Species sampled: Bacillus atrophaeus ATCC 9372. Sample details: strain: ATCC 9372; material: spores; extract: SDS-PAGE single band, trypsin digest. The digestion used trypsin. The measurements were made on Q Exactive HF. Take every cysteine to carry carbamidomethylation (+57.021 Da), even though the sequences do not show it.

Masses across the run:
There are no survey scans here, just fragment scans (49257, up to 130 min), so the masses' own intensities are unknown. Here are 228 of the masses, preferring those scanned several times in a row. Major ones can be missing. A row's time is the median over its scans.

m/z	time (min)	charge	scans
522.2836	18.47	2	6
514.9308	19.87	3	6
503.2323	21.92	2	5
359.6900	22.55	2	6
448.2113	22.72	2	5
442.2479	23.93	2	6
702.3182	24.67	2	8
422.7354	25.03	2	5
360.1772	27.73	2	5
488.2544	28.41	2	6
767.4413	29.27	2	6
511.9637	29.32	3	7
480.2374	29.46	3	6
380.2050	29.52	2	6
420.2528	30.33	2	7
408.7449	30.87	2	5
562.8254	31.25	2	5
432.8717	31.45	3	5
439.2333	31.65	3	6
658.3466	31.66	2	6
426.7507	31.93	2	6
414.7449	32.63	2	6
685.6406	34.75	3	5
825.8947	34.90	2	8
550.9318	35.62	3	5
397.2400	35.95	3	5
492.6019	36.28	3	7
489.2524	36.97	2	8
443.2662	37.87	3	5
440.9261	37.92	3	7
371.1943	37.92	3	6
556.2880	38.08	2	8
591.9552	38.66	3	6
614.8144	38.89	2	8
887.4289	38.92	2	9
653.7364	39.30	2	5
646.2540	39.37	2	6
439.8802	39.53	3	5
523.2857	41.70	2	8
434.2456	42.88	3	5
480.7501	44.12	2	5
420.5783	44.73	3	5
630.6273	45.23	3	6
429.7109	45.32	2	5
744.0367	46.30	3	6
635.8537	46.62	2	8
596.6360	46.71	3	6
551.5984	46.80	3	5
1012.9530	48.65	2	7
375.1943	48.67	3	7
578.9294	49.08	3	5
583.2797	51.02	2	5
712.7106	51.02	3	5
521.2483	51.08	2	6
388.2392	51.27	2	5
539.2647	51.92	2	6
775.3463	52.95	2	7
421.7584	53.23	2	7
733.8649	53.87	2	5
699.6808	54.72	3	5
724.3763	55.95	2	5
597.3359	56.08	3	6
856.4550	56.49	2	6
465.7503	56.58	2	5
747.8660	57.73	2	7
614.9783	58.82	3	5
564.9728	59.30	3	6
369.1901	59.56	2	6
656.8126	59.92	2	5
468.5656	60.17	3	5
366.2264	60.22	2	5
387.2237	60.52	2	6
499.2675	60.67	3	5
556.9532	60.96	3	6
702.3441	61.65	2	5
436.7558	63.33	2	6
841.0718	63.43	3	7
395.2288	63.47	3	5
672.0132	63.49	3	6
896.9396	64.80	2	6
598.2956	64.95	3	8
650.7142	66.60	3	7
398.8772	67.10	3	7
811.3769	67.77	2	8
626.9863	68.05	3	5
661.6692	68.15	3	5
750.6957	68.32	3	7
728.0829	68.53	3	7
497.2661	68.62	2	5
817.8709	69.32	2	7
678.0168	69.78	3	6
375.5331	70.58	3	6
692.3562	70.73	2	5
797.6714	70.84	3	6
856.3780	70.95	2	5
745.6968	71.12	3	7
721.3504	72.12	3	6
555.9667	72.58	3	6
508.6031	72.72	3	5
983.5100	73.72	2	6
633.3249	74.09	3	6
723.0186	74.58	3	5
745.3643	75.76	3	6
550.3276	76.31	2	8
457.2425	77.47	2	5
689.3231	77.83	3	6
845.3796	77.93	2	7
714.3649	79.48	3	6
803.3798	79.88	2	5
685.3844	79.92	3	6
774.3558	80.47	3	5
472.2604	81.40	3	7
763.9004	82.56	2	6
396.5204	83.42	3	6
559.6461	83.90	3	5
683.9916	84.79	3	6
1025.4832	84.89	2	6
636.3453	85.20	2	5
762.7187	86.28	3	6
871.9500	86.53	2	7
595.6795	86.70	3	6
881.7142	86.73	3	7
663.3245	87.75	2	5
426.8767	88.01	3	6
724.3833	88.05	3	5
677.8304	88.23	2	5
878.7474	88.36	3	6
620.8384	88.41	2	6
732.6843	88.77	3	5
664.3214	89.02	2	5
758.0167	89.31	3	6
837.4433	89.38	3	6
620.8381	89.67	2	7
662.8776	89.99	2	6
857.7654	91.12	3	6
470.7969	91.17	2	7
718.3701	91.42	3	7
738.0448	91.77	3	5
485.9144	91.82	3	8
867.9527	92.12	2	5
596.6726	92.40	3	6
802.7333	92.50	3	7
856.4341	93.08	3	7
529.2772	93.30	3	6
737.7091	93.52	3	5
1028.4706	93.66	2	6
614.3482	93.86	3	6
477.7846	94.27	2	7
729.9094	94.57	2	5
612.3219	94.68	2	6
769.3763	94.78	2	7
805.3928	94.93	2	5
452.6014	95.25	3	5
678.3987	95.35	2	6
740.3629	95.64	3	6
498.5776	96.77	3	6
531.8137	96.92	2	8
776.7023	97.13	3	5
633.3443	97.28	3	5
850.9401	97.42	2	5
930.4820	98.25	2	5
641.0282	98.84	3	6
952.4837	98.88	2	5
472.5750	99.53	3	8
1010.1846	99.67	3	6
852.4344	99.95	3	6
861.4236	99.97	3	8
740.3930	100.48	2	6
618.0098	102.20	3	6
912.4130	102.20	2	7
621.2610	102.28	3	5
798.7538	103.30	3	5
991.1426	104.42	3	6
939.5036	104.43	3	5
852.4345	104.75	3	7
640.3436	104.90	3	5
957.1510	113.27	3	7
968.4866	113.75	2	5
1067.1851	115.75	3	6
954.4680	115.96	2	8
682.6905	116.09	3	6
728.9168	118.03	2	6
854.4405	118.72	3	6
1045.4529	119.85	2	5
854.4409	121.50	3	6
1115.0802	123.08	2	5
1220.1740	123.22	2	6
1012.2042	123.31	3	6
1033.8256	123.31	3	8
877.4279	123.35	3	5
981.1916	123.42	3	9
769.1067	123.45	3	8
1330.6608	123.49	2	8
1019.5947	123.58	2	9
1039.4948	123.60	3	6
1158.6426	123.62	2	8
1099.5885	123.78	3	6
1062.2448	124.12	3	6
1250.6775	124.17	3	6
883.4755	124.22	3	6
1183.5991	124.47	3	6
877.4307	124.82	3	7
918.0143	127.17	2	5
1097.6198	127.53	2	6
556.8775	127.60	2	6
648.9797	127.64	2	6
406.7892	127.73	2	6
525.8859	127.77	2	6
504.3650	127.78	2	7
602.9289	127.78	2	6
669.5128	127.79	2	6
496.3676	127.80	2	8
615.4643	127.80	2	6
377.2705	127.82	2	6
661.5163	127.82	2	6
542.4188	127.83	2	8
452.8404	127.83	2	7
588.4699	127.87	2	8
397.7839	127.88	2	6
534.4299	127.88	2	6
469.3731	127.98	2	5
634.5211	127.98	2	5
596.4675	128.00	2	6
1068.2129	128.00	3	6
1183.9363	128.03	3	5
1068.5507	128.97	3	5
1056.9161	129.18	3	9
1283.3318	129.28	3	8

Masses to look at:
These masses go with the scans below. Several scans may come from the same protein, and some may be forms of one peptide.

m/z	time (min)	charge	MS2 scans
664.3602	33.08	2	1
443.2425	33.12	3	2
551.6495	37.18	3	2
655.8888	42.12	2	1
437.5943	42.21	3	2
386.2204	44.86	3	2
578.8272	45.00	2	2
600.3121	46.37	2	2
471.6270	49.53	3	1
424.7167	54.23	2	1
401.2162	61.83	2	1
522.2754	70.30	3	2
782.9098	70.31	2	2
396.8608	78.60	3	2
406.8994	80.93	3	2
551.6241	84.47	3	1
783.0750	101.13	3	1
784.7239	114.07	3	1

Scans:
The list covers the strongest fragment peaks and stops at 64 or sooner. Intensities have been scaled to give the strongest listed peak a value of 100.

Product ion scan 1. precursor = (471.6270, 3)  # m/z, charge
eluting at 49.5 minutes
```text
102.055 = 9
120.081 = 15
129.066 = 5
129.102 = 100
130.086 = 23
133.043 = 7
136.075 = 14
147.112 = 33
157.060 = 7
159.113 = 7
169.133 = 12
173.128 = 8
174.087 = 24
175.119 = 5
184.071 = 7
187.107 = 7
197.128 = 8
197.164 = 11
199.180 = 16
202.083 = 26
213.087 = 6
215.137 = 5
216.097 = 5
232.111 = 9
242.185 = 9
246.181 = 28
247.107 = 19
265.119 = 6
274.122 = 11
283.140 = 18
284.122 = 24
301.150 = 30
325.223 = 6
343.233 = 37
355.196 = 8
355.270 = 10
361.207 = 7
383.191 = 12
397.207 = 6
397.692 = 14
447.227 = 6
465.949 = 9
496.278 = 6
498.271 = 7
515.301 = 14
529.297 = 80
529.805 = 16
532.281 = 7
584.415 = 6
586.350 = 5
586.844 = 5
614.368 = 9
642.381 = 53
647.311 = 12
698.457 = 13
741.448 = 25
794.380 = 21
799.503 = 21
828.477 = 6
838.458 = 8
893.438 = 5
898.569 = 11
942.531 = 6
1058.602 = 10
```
Matches:
* KLICVTNLKPVK - 99%
Interpreted peaks: 129.102 y1-H2O+, 130.086 y1-NH3+, 133.043 Imm-C(cam), 147.112 y1+, 169.133 b3-H2O++, 242.185 b2+, 246.181 y2+, 325.223 y3-H2O+, 343.233 y3+, 355.270 b3+, 465.949 parent-NH3+++, 498.271 b4-NH3+, 515.301 b4+, 529.805 y9++, 584.415 y5+, 586.350 y10++, 614.368 b5+, 698.457 y6+, 799.503 y7+, 898.569 y8+, 942.531 b8+, 1058.602 y9+

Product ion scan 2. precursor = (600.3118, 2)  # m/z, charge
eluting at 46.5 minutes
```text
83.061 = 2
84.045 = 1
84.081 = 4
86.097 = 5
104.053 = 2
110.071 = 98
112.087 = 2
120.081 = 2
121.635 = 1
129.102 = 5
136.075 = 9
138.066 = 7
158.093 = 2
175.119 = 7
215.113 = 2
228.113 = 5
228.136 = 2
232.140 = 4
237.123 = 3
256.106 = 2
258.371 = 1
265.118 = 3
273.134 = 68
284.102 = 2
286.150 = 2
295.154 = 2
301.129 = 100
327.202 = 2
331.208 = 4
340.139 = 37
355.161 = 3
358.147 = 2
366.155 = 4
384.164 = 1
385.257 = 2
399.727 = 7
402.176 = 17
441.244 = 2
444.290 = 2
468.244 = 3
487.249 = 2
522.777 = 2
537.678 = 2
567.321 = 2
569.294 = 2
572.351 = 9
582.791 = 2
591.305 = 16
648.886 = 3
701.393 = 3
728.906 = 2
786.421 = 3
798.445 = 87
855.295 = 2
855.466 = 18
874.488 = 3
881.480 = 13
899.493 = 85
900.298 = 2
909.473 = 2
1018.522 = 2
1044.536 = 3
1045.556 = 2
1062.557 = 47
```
Matches:
* HYTPEQLVGR - 99%
Interpreted peaks: 84.045 Imm-E-H2O, 86.097 Imm-L/I, 110.071 Imm-H, 112.087 Imm-R-NH3, 136.075 Imm-Y, 158.093 y1-NH3+, 175.119 y1+, 215.113 y2-NH3+, 232.140 y2+, 237.123 int(YT-CO), 265.118 int(YT), 273.134 a2+, 301.129 b2+, 331.208 y3+, 355.161 int(PEQ), 384.164 b3-H2O+, 399.727 y7++, 402.176 b3+, 441.244 y8-H2O++, 444.290 y4+, 468.244 int(PEQL), 522.777 y9-H2O++, 572.351 y5+, 591.305 parent-H2O++, 701.393 y6+, 798.445 y7+, 881.480 y8-H2O+, 899.493 y8+, 1044.536 y9-H2O+, 1062.557 y9+

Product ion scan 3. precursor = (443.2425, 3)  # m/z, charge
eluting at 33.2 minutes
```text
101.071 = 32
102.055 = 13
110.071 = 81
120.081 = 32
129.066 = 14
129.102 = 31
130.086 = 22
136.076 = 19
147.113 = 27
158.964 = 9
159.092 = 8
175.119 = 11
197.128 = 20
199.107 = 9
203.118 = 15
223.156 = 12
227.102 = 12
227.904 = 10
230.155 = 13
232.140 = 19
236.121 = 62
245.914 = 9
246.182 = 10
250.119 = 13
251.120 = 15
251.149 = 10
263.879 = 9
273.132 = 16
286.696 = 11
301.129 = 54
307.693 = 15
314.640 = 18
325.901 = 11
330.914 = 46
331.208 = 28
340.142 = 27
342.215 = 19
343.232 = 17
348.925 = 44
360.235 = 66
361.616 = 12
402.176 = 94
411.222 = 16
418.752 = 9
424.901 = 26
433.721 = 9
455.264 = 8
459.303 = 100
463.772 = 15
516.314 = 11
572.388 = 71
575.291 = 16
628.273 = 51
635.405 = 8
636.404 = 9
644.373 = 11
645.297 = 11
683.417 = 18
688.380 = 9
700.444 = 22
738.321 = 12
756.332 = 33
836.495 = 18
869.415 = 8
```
Against scan 2, the neutral mass is about 128.10 Da heavier. Recurring here: that scan's b2+ and b3+. Shifted by that mass, divided by the ion's charge: that scan's y2+ to 360.235 (y3+ here), y3+ to 459.303 (y4+ here), y4+ to 572.388 (y5+ here), y5+ to 700.444 (y6+ here), y7++ to 463.772 (y8++ here).
Matches:
* HYTPEQLVGRK - 99%
Interpreted peaks: 101.071 Imm-Q, 102.055 Imm-E, 110.071 Imm-H, 129.102 y1-H2O+, 130.086 y1-NH3+, 136.076 Imm-Y, 147.113 y1+, 199.107 int(TP), 227.102 int(PE), 230.155 y4++, 250.119 b4++, 273.132 a2+, 286.696 y5++, 301.129 b2+, 314.640 b5++, 342.215 y6-NH3++, 360.235 y3+, 402.176 b3+, 455.264 y8-NH3++, 459.303 y4+, 463.772 y8++, 572.388 y5+, 628.273 b5+, 683.417 y6-NH3+, 700.444 y6+, 738.321 b6-H2O+, 756.332 b6+, 869.415 b7+

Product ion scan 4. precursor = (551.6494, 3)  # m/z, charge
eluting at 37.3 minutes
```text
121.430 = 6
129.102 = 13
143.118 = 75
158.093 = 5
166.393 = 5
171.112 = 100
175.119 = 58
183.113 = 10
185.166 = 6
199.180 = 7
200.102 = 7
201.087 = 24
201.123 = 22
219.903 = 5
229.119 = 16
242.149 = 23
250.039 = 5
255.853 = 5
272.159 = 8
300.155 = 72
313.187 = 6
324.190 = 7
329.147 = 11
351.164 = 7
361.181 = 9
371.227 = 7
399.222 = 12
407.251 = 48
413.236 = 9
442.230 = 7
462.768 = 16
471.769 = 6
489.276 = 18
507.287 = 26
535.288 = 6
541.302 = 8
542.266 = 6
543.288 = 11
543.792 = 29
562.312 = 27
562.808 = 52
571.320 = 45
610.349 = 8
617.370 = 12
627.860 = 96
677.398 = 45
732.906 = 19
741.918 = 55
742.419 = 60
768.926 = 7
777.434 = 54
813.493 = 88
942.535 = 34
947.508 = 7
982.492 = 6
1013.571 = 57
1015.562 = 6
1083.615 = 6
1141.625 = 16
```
Matches:
* VAEVLQAEPVKKADR - 99%
Interpreted peaks: 143.118 a2+, 158.093 y1-NH3+, 171.112 b2+, 175.119 y1+, 200.102 int(QA), 201.087 int(AE), 201.123 int(EV-CO), 229.119 int(EV), 242.149 int(LQ), 272.159 a3+, 300.155 b3+, 313.187 int(LQA), 329.147 int(QAE), 361.181 y3+, 371.227 a4+, 399.222 b4+, 407.251 y7++, 413.236 int(AEVL), 442.230 int(LQAE), 462.768 y8-H2O++, 471.769 y8++, 489.276 y4+, 507.287 y9++, 562.312 y10-H2O++, 562.808 y10-NH3++, 571.320 y10++, 617.370 y5+, 627.860 y11++, 677.398 y12++, 732.906 y13-H2O++, 741.918 y13++, 742.419 y13++ M+1, 768.926 y14-NH3++, 777.434 y14++, 813.493 y7+, 942.535 y8+, 1013.571 y9+, 1141.625 y10+

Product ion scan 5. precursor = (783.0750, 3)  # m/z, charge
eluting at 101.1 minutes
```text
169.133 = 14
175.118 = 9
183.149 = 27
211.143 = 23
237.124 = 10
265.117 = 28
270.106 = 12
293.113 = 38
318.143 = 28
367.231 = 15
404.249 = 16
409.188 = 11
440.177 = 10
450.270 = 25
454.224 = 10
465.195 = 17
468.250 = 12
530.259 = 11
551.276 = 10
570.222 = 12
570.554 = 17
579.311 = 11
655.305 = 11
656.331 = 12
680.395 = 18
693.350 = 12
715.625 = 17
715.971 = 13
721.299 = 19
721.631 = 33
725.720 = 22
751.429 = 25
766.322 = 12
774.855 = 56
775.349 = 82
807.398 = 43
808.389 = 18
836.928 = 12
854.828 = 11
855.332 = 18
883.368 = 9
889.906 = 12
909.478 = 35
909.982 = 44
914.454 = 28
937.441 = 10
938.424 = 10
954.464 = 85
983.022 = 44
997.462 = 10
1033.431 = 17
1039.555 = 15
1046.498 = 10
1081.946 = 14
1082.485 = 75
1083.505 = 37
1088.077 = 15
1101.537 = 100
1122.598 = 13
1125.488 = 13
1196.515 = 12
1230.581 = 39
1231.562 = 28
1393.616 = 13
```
Matches:
* GDPLFPRLEAEEEIAYIKEK - 90%
Interpreted peaks: 270.106 b3+, 404.249 y3+, 530.259 b5+, 680.395 y5+, 725.720 y18+++, 751.429 y6+, 909.478 y15++, 909.982 y15++ M+1, 983.022 y16++, 1039.555 y17++, 1088.077 y18++, 1122.598 y9+

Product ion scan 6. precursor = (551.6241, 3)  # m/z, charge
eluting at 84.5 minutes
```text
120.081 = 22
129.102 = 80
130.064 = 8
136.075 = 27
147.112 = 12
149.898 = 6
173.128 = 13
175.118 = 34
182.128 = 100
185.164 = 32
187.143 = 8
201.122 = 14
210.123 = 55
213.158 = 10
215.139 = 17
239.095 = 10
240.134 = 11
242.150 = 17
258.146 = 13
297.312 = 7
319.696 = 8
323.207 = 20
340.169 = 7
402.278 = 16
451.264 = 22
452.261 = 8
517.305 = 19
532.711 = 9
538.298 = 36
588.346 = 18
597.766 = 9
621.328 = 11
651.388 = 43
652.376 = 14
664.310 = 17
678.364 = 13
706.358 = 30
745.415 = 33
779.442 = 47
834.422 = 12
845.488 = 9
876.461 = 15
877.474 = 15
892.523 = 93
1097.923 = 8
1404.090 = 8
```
Matches:
* KMFEQLGITDETLK - 90%
Interpreted peaks: 120.081 Imm-F, 129.102 y1-H2O+, 147.112 y1+, 664.310 b5+, 706.358 y6+, 834.422 b7+, 876.461 y8+

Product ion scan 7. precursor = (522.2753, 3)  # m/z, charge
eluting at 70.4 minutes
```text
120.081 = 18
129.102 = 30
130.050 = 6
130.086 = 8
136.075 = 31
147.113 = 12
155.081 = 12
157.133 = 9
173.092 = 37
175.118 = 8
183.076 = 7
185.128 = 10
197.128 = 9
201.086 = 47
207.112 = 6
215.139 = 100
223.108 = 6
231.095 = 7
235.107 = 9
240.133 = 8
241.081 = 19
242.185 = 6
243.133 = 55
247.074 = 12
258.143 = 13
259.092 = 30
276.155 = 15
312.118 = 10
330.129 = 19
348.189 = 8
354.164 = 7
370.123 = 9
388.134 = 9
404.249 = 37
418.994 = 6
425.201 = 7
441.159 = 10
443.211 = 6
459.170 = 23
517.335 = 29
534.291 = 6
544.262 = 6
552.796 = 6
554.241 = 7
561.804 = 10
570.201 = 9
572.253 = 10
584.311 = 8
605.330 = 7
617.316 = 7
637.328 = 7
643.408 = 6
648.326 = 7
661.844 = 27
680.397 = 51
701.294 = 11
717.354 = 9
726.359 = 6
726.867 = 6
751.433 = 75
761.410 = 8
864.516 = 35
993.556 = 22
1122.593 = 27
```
Against scan 5, this peptide measures about 782.40 Da lighter. The peaks in common include scan 5's y3+, y5+, y6+ and y9+.
Matches:
* LEAEEEIAYIKEK - 99%
Interpreted peaks: 129.102 y1-H2O+, 130.086 y1-NH3+, 136.075 Imm-Y, 147.113 y1+, 157.133 int(IA-CO), 173.092 int(EA-CO), 183.076 int(EA-H2O), 185.128 int(IA), 201.086 int(EA), 207.112 int(AY-CO), 215.139 a2+, 231.095 int(EE-CO), 235.107 int(AY), 241.081 int(EE-H2O), 242.185 int(IK), 243.133 b2+, 258.143 y2-H2O+, 259.092 int(EE), 276.155 y2+, 312.118 int(EAE-H2O), 330.129 int(EAE), 348.189 int(IAY), 370.123 int(EEE-H2O), 388.134 int(EEE), 404.249 y3+, 425.201 b4-H2O+, 443.211 b4+, 459.170 int(EAEE), 517.335 y4+, 534.291 int(YIKE), 544.262 a5+, 552.796 y9-H2O++, 554.241 b5-H2O+, 561.804 y9++, 572.253 b5+, 617.316 y10-H2O++, 661.844 y11++, 680.397 y5+, 701.294 b6+, 717.354 y12-H2O++, 726.359 y12++, 751.433 y6+, 864.516 y7+, 993.556 y8+, 1122.593 y9+

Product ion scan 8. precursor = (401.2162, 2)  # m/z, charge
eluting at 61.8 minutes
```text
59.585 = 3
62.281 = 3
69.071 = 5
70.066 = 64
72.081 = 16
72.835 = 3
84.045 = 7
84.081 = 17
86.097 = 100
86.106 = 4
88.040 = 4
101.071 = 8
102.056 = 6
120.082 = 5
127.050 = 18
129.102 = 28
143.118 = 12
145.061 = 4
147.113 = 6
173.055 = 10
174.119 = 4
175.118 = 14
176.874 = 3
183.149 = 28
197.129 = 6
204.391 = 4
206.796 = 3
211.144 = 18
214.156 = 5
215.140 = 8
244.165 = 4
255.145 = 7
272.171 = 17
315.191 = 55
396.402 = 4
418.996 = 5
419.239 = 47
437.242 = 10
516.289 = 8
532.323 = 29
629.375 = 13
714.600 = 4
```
Matches:
* GDPLFPR - 99%
Interpreted peaks: 70.066 Imm-P, 86.097 Imm-L/I, 88.040 Imm-D, 120.082 Imm-F, 145.061 a2+, 173.055 b2+, 175.118 y1+, 183.149 int(PL-CO), 211.144 int(PL), 255.145 y2-NH3+, 272.171 y2+, 315.191 y5++, 419.239 y3+, 532.323 y4+, 629.375 y5+

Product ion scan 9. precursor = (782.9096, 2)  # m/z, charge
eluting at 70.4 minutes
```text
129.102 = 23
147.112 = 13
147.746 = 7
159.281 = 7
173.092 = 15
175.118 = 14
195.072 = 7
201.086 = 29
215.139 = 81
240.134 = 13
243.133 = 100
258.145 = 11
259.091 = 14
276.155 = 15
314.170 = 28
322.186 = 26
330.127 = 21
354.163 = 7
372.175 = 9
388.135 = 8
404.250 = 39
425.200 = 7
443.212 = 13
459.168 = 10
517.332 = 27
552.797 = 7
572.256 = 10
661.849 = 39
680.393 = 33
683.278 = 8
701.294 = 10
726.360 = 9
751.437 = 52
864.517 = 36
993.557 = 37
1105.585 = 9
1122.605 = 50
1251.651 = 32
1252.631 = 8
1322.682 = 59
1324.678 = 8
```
The same neutral mass as scan 7, at another charge and at about the same time. Shared peaks include that scan's y4+, y5+, y6+, y7+, y8+, y9+, y11++ and y12++.
Matches:
* LEAEEEIAYIKEK - 99%
Interpreted peaks: 129.102 y1-H2O+, 147.112 y1+, 173.092 int(EA-CO), 201.086 int(EA), 215.139 a2+, 243.133 b2+, 258.145 y2-H2O+, 259.091 int(EE), 276.155 y2+, 314.170 b3+, 330.127 int(EAE), 354.163 int(EEI-H2O), 372.175 int(EEI), 388.135 int(EEE), 404.250 y3+, 425.200 b4-H2O+, 443.212 b4+, 459.168 int(EAEE), 517.332 y4+, 552.797 y9-H2O++, 572.256 b5+, 661.849 y11++, 680.393 y5+, 683.278 b6-H2O+, 701.294 b6+, 726.360 y12++, 751.437 y6+, 864.517 y7+, 993.557 y8+, 1105.585 y9-NH3+, 1122.605 y9+, 1251.651 y10+, 1322.682 y11+

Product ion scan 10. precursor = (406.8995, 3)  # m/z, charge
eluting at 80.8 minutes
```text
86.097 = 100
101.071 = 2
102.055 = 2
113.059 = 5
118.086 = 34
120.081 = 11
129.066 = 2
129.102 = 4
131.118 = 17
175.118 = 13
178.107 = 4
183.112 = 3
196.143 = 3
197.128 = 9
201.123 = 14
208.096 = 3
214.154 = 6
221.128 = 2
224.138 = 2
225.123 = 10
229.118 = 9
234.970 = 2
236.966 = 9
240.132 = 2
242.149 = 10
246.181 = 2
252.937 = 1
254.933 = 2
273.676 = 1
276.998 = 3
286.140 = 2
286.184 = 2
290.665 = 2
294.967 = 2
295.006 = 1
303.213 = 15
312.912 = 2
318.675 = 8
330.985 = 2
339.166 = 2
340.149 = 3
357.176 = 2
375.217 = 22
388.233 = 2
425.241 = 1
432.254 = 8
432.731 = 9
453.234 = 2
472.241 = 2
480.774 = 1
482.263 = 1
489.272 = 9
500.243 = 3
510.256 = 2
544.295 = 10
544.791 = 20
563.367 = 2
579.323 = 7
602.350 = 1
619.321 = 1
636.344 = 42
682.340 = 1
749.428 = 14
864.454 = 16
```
Matches:
* LQLDLGFEKR - 99%
Interpreted peaks: 86.097 Imm-L/I, 101.071 Imm-Q, 102.055 Imm-E, 120.081 Imm-F, 175.118 y1+, 201.123 int(LD-CO), 214.154 a2+, 224.138 b2-H2O+, 225.123 b2-NH3+, 229.118 int(LD), 242.149 b2+, 286.140 int(DLG), 286.184 y2-NH3+, 303.213 y2+, 318.675 y5++, 357.176 int(QLD), 375.217 y6++, 432.254 y3+, 432.731 y7++, 453.234 b4-NH3+, 489.272 y8++, 544.295 y9-H2O++, 544.791 y9-NH3++, 579.323 y4+, 619.321 y5-NH3+, 636.344 y5+, 749.428 y6+, 864.454 y7+

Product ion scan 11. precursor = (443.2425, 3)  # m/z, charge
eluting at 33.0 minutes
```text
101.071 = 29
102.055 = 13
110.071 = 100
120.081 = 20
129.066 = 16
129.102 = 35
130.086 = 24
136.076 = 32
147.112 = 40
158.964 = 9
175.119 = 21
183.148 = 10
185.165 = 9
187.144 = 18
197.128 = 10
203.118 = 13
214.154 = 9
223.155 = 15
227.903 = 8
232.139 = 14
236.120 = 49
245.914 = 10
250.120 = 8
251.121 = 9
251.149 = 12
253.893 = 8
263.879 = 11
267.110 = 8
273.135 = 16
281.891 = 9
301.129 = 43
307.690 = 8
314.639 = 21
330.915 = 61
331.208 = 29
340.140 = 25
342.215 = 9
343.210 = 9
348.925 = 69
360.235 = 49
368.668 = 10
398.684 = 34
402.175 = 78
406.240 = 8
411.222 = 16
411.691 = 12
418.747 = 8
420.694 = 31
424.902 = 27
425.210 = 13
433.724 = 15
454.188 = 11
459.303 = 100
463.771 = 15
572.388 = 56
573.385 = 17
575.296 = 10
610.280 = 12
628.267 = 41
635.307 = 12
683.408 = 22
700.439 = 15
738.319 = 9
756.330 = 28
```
The same precursor as scan 3 and at about the same time. Recurring here: scan 3's b5++, b6+, y1+, y3+, y4+, y5+, y6+ and y8++.
Matches:
* HYTPEQLVGRK - 99%
Interpreted peaks: 101.071 Imm-Q, 102.055 Imm-E, 110.071 Imm-H, 129.102 y1-H2O+, 130.086 y1-NH3+, 136.076 Imm-Y, 147.112 y1+, 250.120 b4++, 273.135 a2+, 301.129 b2+, 314.639 b5++, 342.215 y6-NH3++, 343.210 y3-NH3+, 360.235 y3+, 402.175 b3+, 406.240 y7-H2O++, 459.303 y4+, 463.771 y8++, 572.388 y5+, 628.267 b5+, 683.408 y6-NH3+, 700.439 y6+, 738.319 b6-H2O+, 756.330 b6+

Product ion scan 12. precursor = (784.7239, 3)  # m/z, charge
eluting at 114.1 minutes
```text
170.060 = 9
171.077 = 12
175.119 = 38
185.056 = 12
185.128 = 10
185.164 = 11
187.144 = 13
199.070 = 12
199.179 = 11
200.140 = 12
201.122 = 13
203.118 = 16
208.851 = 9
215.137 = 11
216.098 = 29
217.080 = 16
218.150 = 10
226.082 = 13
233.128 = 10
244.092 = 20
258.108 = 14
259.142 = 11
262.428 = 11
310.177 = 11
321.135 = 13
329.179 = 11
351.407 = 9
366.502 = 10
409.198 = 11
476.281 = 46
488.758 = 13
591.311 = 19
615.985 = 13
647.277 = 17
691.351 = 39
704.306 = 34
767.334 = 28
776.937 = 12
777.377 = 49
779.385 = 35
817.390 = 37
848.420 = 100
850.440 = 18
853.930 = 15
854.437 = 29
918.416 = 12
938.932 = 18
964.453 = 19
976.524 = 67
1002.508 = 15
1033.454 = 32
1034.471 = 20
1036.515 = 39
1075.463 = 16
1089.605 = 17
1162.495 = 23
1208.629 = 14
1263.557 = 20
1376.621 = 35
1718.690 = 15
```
Matches:
* M(+15.99)FE(-18.01)QLGITDETLKAWDSITR - 75%
* none of these - 25%
Interpreted peaks: 175.119 y1+, 187.144 int(IT-CO), 199.070 int(TD-H2O), 200.140 int(KA), 201.122 int(SI), 215.137 int(IT), 217.080 int(TD), 259.142 y2-NH3+, 476.281 y4+, 488.758 y8++, 591.311 y5+, 647.277 b5+, 704.306 b6+, 777.377 y6+, 779.385 b14-H2O++, 817.390 b7+, 848.420 y7+, 854.437 b8-CH4SO+, 918.416 b8+, 938.932 b16++, 976.524 y8+, 1033.454 b9+, 1089.605 y9+, 1162.495 b10+, 1263.557 b11+, 1376.621 b12+

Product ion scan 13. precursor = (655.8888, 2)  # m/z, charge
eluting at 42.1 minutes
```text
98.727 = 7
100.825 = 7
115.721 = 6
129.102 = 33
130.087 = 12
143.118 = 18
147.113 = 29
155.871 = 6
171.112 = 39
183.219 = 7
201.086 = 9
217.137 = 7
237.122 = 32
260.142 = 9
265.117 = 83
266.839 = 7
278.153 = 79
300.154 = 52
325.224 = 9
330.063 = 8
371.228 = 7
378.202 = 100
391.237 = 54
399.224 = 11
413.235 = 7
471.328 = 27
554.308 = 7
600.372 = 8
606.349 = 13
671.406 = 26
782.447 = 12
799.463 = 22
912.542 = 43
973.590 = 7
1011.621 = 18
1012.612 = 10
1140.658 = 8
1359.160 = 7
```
Relative to scan 4, this peptide measures about 342.16 Da lighter. Shared peaks include scan 4's b2+, b3+ and b4+. Shifted by that mass: that scan's y4+ to 147.113 (y1+ here), y7+ to 471.328 (y4+ here), y8+ to 600.372 (y5+ here), y9+ to 671.406 (y6+ here), y10+ to 799.463 (y7+ here).
Matches:
* VAEVLQAEPVKK - 99%
Interpreted peaks: 129.102 y1-H2O+, 130.087 y1-NH3+, 143.118 a2+, 147.113 y1+, 171.112 b2+, 201.086 int(AE), 300.154 b3+, 325.224 int(PVK), 371.228 a4+, 391.237 y7-H2O++, 399.224 b4+, 413.235 int(AEVL), 471.328 y4+, 600.372 y5+, 606.349 y11++, 671.406 y6+, 782.447 y7-NH3+, 799.463 y7+, 912.542 y8+, 1011.621 y9+, 1140.658 y10+

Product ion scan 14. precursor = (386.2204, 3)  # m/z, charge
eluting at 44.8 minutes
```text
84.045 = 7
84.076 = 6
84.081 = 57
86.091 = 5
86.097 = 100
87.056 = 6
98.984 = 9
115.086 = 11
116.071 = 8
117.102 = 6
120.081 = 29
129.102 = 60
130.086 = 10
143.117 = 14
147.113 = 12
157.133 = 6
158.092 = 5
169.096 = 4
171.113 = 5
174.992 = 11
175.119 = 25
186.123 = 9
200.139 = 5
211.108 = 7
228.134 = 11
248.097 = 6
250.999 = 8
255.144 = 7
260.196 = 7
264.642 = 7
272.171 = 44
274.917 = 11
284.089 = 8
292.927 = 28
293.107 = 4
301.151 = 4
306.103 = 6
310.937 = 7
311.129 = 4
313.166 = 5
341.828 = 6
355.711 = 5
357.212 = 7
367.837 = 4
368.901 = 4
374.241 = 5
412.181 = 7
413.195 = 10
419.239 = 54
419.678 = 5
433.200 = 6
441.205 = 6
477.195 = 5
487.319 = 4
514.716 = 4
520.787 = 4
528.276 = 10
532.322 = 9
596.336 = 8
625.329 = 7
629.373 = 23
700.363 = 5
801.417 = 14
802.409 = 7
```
Relative to scan 8, the neutral mass is about 355.22 Da heavier. Recurring here: that scan's y1+, y2+, y3+, y4+ and y5+. Shifted by that mass: that scan's b2+ to 528.276 (b5+ here).
Matches:
* VQKGDPLFPR - 99%
Interpreted peaks: 84.045 Imm-Q-NH3, 84.081 Imm-K-NH3, 86.097 Imm-L/I, 120.081 Imm-F, 158.092 y1-NH3+, 175.119 y1+, 186.123 int(KG), 200.139 a2+, 211.108 b2-NH3+, 228.134 b2+, 255.144 y2-NH3+, 264.642 b5++, 272.171 y2+, 301.151 int(KGD), 313.166 b6++, 419.239 y3+, 528.276 b5+, 532.322 y4+, 625.329 b6+, 629.373 y5+, 801.417 y7+

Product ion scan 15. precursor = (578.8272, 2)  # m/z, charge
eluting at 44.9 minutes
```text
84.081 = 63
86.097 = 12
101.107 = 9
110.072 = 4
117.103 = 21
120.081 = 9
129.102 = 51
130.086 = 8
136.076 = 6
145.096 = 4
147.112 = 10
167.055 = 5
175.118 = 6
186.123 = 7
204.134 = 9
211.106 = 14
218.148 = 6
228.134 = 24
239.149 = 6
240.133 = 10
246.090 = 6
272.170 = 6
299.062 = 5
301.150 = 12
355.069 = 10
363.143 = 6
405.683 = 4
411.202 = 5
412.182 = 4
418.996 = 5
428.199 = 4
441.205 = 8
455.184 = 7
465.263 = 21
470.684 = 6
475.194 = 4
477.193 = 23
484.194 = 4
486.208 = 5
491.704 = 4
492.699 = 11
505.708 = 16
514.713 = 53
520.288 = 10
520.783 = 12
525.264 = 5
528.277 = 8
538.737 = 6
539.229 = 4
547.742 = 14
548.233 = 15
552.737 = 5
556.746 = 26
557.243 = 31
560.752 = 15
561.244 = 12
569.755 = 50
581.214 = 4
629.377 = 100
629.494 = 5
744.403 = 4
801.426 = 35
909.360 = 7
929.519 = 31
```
The same neutral mass as scan 14, at another charge and at about the same time. Recurring here: that scan's b2+, b5+, y1+, y2+, y5+ and y7+.
Matches:
* VQKGDPLFPR - 99%
Interpreted peaks: 84.081 Imm-K-NH3, 86.097 Imm-L/I, 101.107 Imm-K, 120.081 Imm-F, 175.118 y1+, 211.106 b2-NH3+, 228.134 b2+, 272.170 y2+, 301.150 int(KGD), 465.263 y8++, 520.288 y9-H2O++, 520.783 y9-NH3++, 528.277 b5+, 629.377 y5+, 744.403 y6+, 801.426 y7+, 929.519 y8+

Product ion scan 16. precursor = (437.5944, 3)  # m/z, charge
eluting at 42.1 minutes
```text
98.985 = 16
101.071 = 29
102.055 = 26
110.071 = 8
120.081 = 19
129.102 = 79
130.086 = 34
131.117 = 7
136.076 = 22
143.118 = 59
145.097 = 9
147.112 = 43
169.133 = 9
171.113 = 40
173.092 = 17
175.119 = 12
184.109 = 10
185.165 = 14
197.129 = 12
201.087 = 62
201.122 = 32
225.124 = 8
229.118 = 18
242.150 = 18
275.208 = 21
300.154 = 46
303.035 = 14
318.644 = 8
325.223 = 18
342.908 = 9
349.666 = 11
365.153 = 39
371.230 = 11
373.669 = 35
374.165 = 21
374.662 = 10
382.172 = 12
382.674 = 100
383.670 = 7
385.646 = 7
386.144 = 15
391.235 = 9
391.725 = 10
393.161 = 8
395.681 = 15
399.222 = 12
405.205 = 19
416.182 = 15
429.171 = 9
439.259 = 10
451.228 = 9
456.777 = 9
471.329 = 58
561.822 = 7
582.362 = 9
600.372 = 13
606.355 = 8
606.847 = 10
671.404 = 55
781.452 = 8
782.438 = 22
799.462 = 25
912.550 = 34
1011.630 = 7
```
Same neutral mass as scan 13, at another charge and at about the same time. Shared peaks include scan 13's y1+, y4+, y5+, y6+, y7+, y8+, y9+ and y11++.
Matches:
* VAEVLQAEPVKK - 99%
Interpreted peaks: 101.071 Imm-Q, 102.055 Imm-E, 129.102 y1-H2O+, 130.086 y1-NH3+, 143.118 a2+, 147.112 y1+, 171.113 b2+, 275.208 y2+, 300.154 b3+, 325.223 int(PVK), 371.230 a4+, 391.235 y7-H2O++, 391.725 y7-NH3++, 399.222 b4+, 456.777 y8++, 471.329 y4+, 561.822 y10-H2O++, 582.362 y5-H2O+, 600.372 y5+, 606.355 y11++, 671.404 y6+, 781.452 y7-H2O+, 782.438 y7-NH3+, 799.462 y7+, 912.550 y8+, 1011.630 y9+

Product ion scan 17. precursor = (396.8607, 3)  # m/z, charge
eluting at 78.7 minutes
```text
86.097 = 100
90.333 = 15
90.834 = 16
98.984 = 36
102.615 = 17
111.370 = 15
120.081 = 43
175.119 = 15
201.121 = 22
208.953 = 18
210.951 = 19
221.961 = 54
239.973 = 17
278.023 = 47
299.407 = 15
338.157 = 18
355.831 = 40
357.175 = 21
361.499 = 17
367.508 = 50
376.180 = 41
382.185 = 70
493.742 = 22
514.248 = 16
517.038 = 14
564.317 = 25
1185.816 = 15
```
Matches: unassigned

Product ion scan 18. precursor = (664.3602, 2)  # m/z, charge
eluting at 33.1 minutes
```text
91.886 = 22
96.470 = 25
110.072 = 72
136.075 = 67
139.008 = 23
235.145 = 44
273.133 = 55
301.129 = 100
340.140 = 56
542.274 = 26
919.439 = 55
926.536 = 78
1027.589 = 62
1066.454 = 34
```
Against scan 2, this peptide measures about 128.10 Da heavier. Shared peaks include that scan's b2+. Shifted by that mass: scan 2's y7+ to 926.536 (y8+ here), y8+ to 1027.589 (y9+ here).
Matches:
* HYTPEQLVGRK - 60%
* none of these - 40%
Interpreted peaks: 110.072 Imm-H, 136.075 Imm-Y, 273.133 a2+, 301.129 b2+, 926.536 y8+, 1027.589 y9+

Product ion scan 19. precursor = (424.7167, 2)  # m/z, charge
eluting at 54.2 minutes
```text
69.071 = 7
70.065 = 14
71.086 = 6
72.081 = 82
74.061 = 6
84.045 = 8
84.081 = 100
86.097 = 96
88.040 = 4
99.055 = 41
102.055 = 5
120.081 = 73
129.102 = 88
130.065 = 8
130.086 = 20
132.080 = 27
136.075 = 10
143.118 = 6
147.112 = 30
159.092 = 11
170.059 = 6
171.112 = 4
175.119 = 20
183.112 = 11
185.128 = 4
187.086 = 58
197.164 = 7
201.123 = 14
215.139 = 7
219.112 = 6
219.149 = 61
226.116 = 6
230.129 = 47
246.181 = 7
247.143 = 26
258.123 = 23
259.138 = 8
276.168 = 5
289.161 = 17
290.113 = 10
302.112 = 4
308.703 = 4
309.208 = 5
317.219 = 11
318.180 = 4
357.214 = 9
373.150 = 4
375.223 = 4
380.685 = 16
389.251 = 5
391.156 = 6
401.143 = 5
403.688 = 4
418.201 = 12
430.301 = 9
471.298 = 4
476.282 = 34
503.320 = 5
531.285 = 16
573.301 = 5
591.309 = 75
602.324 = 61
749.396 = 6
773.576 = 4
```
Matches:
* AWDSITR - 99%
Interpreted peaks: 74.061 Imm-T, 86.097 Imm-L/I, 88.040 Imm-D, 159.092 Imm-W, 175.119 y1+, 230.129 a2+, 258.123 b2+, 259.138 y2-NH3+, 276.168 y2+, 373.150 b3+, 380.685 y6-NH3++, 389.251 y3+, 476.282 y4+, 573.301 y5-H2O+, 591.309 y5+
Probably mixed in: VFALENR [z=2] - 247.143 b2+, 289.161 y2+, 318.180 b3+, 418.201 y3+, 531.285 y4+, 602.324 y5+, 749.396 y6+

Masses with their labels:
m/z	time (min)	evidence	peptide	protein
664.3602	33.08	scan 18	HYTPEQLVGRK (uncertain)	metG, if the peptide is right
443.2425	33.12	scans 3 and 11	HYTPEQLVGRK	metG
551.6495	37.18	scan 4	VAEVLQAEPVKKADR	metG
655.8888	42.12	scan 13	VAEVLQAEPVKK	metG
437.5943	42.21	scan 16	VAEVLQAEPVKK	metG
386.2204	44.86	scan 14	VQKGDPLFPR	metG
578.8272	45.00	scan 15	VQKGDPLFPR	metG
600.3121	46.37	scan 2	HYTPEQLVGR	metG
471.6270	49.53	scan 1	KLICVTNLKPVK	metG
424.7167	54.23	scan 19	AWDSITR	metG
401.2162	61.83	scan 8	GDPLFPR	metG
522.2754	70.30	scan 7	LEAEEEIAYIKEK	metG
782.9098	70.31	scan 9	LEAEEEIAYIKEK	metG
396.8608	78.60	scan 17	not assigned	-
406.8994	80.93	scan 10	LQLDLGFEKR	metG
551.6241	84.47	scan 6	KMFEQLGITDETLK	metG
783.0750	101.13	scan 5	GDPLFPRLEAEEEIAYIKEK	metG
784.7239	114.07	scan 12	M(+15.99)FE(-18.01)QLGITDETLKAWDSITR (uncertain)	metG, if the peptide is right

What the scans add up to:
- Scans 1, 2, 3, 4, 5, 6, 7, 8, 9, 10, 11, 13, 14, 15, 16 and 19: 12 peptides of Methionine--tRNA ligase (metG, A0ABM5M3D2). These scans cover residues 484-504, 513-535, 572-586, 590-599 and 608-629 of its 664 residues. Scans 12 and 18 may belong here too.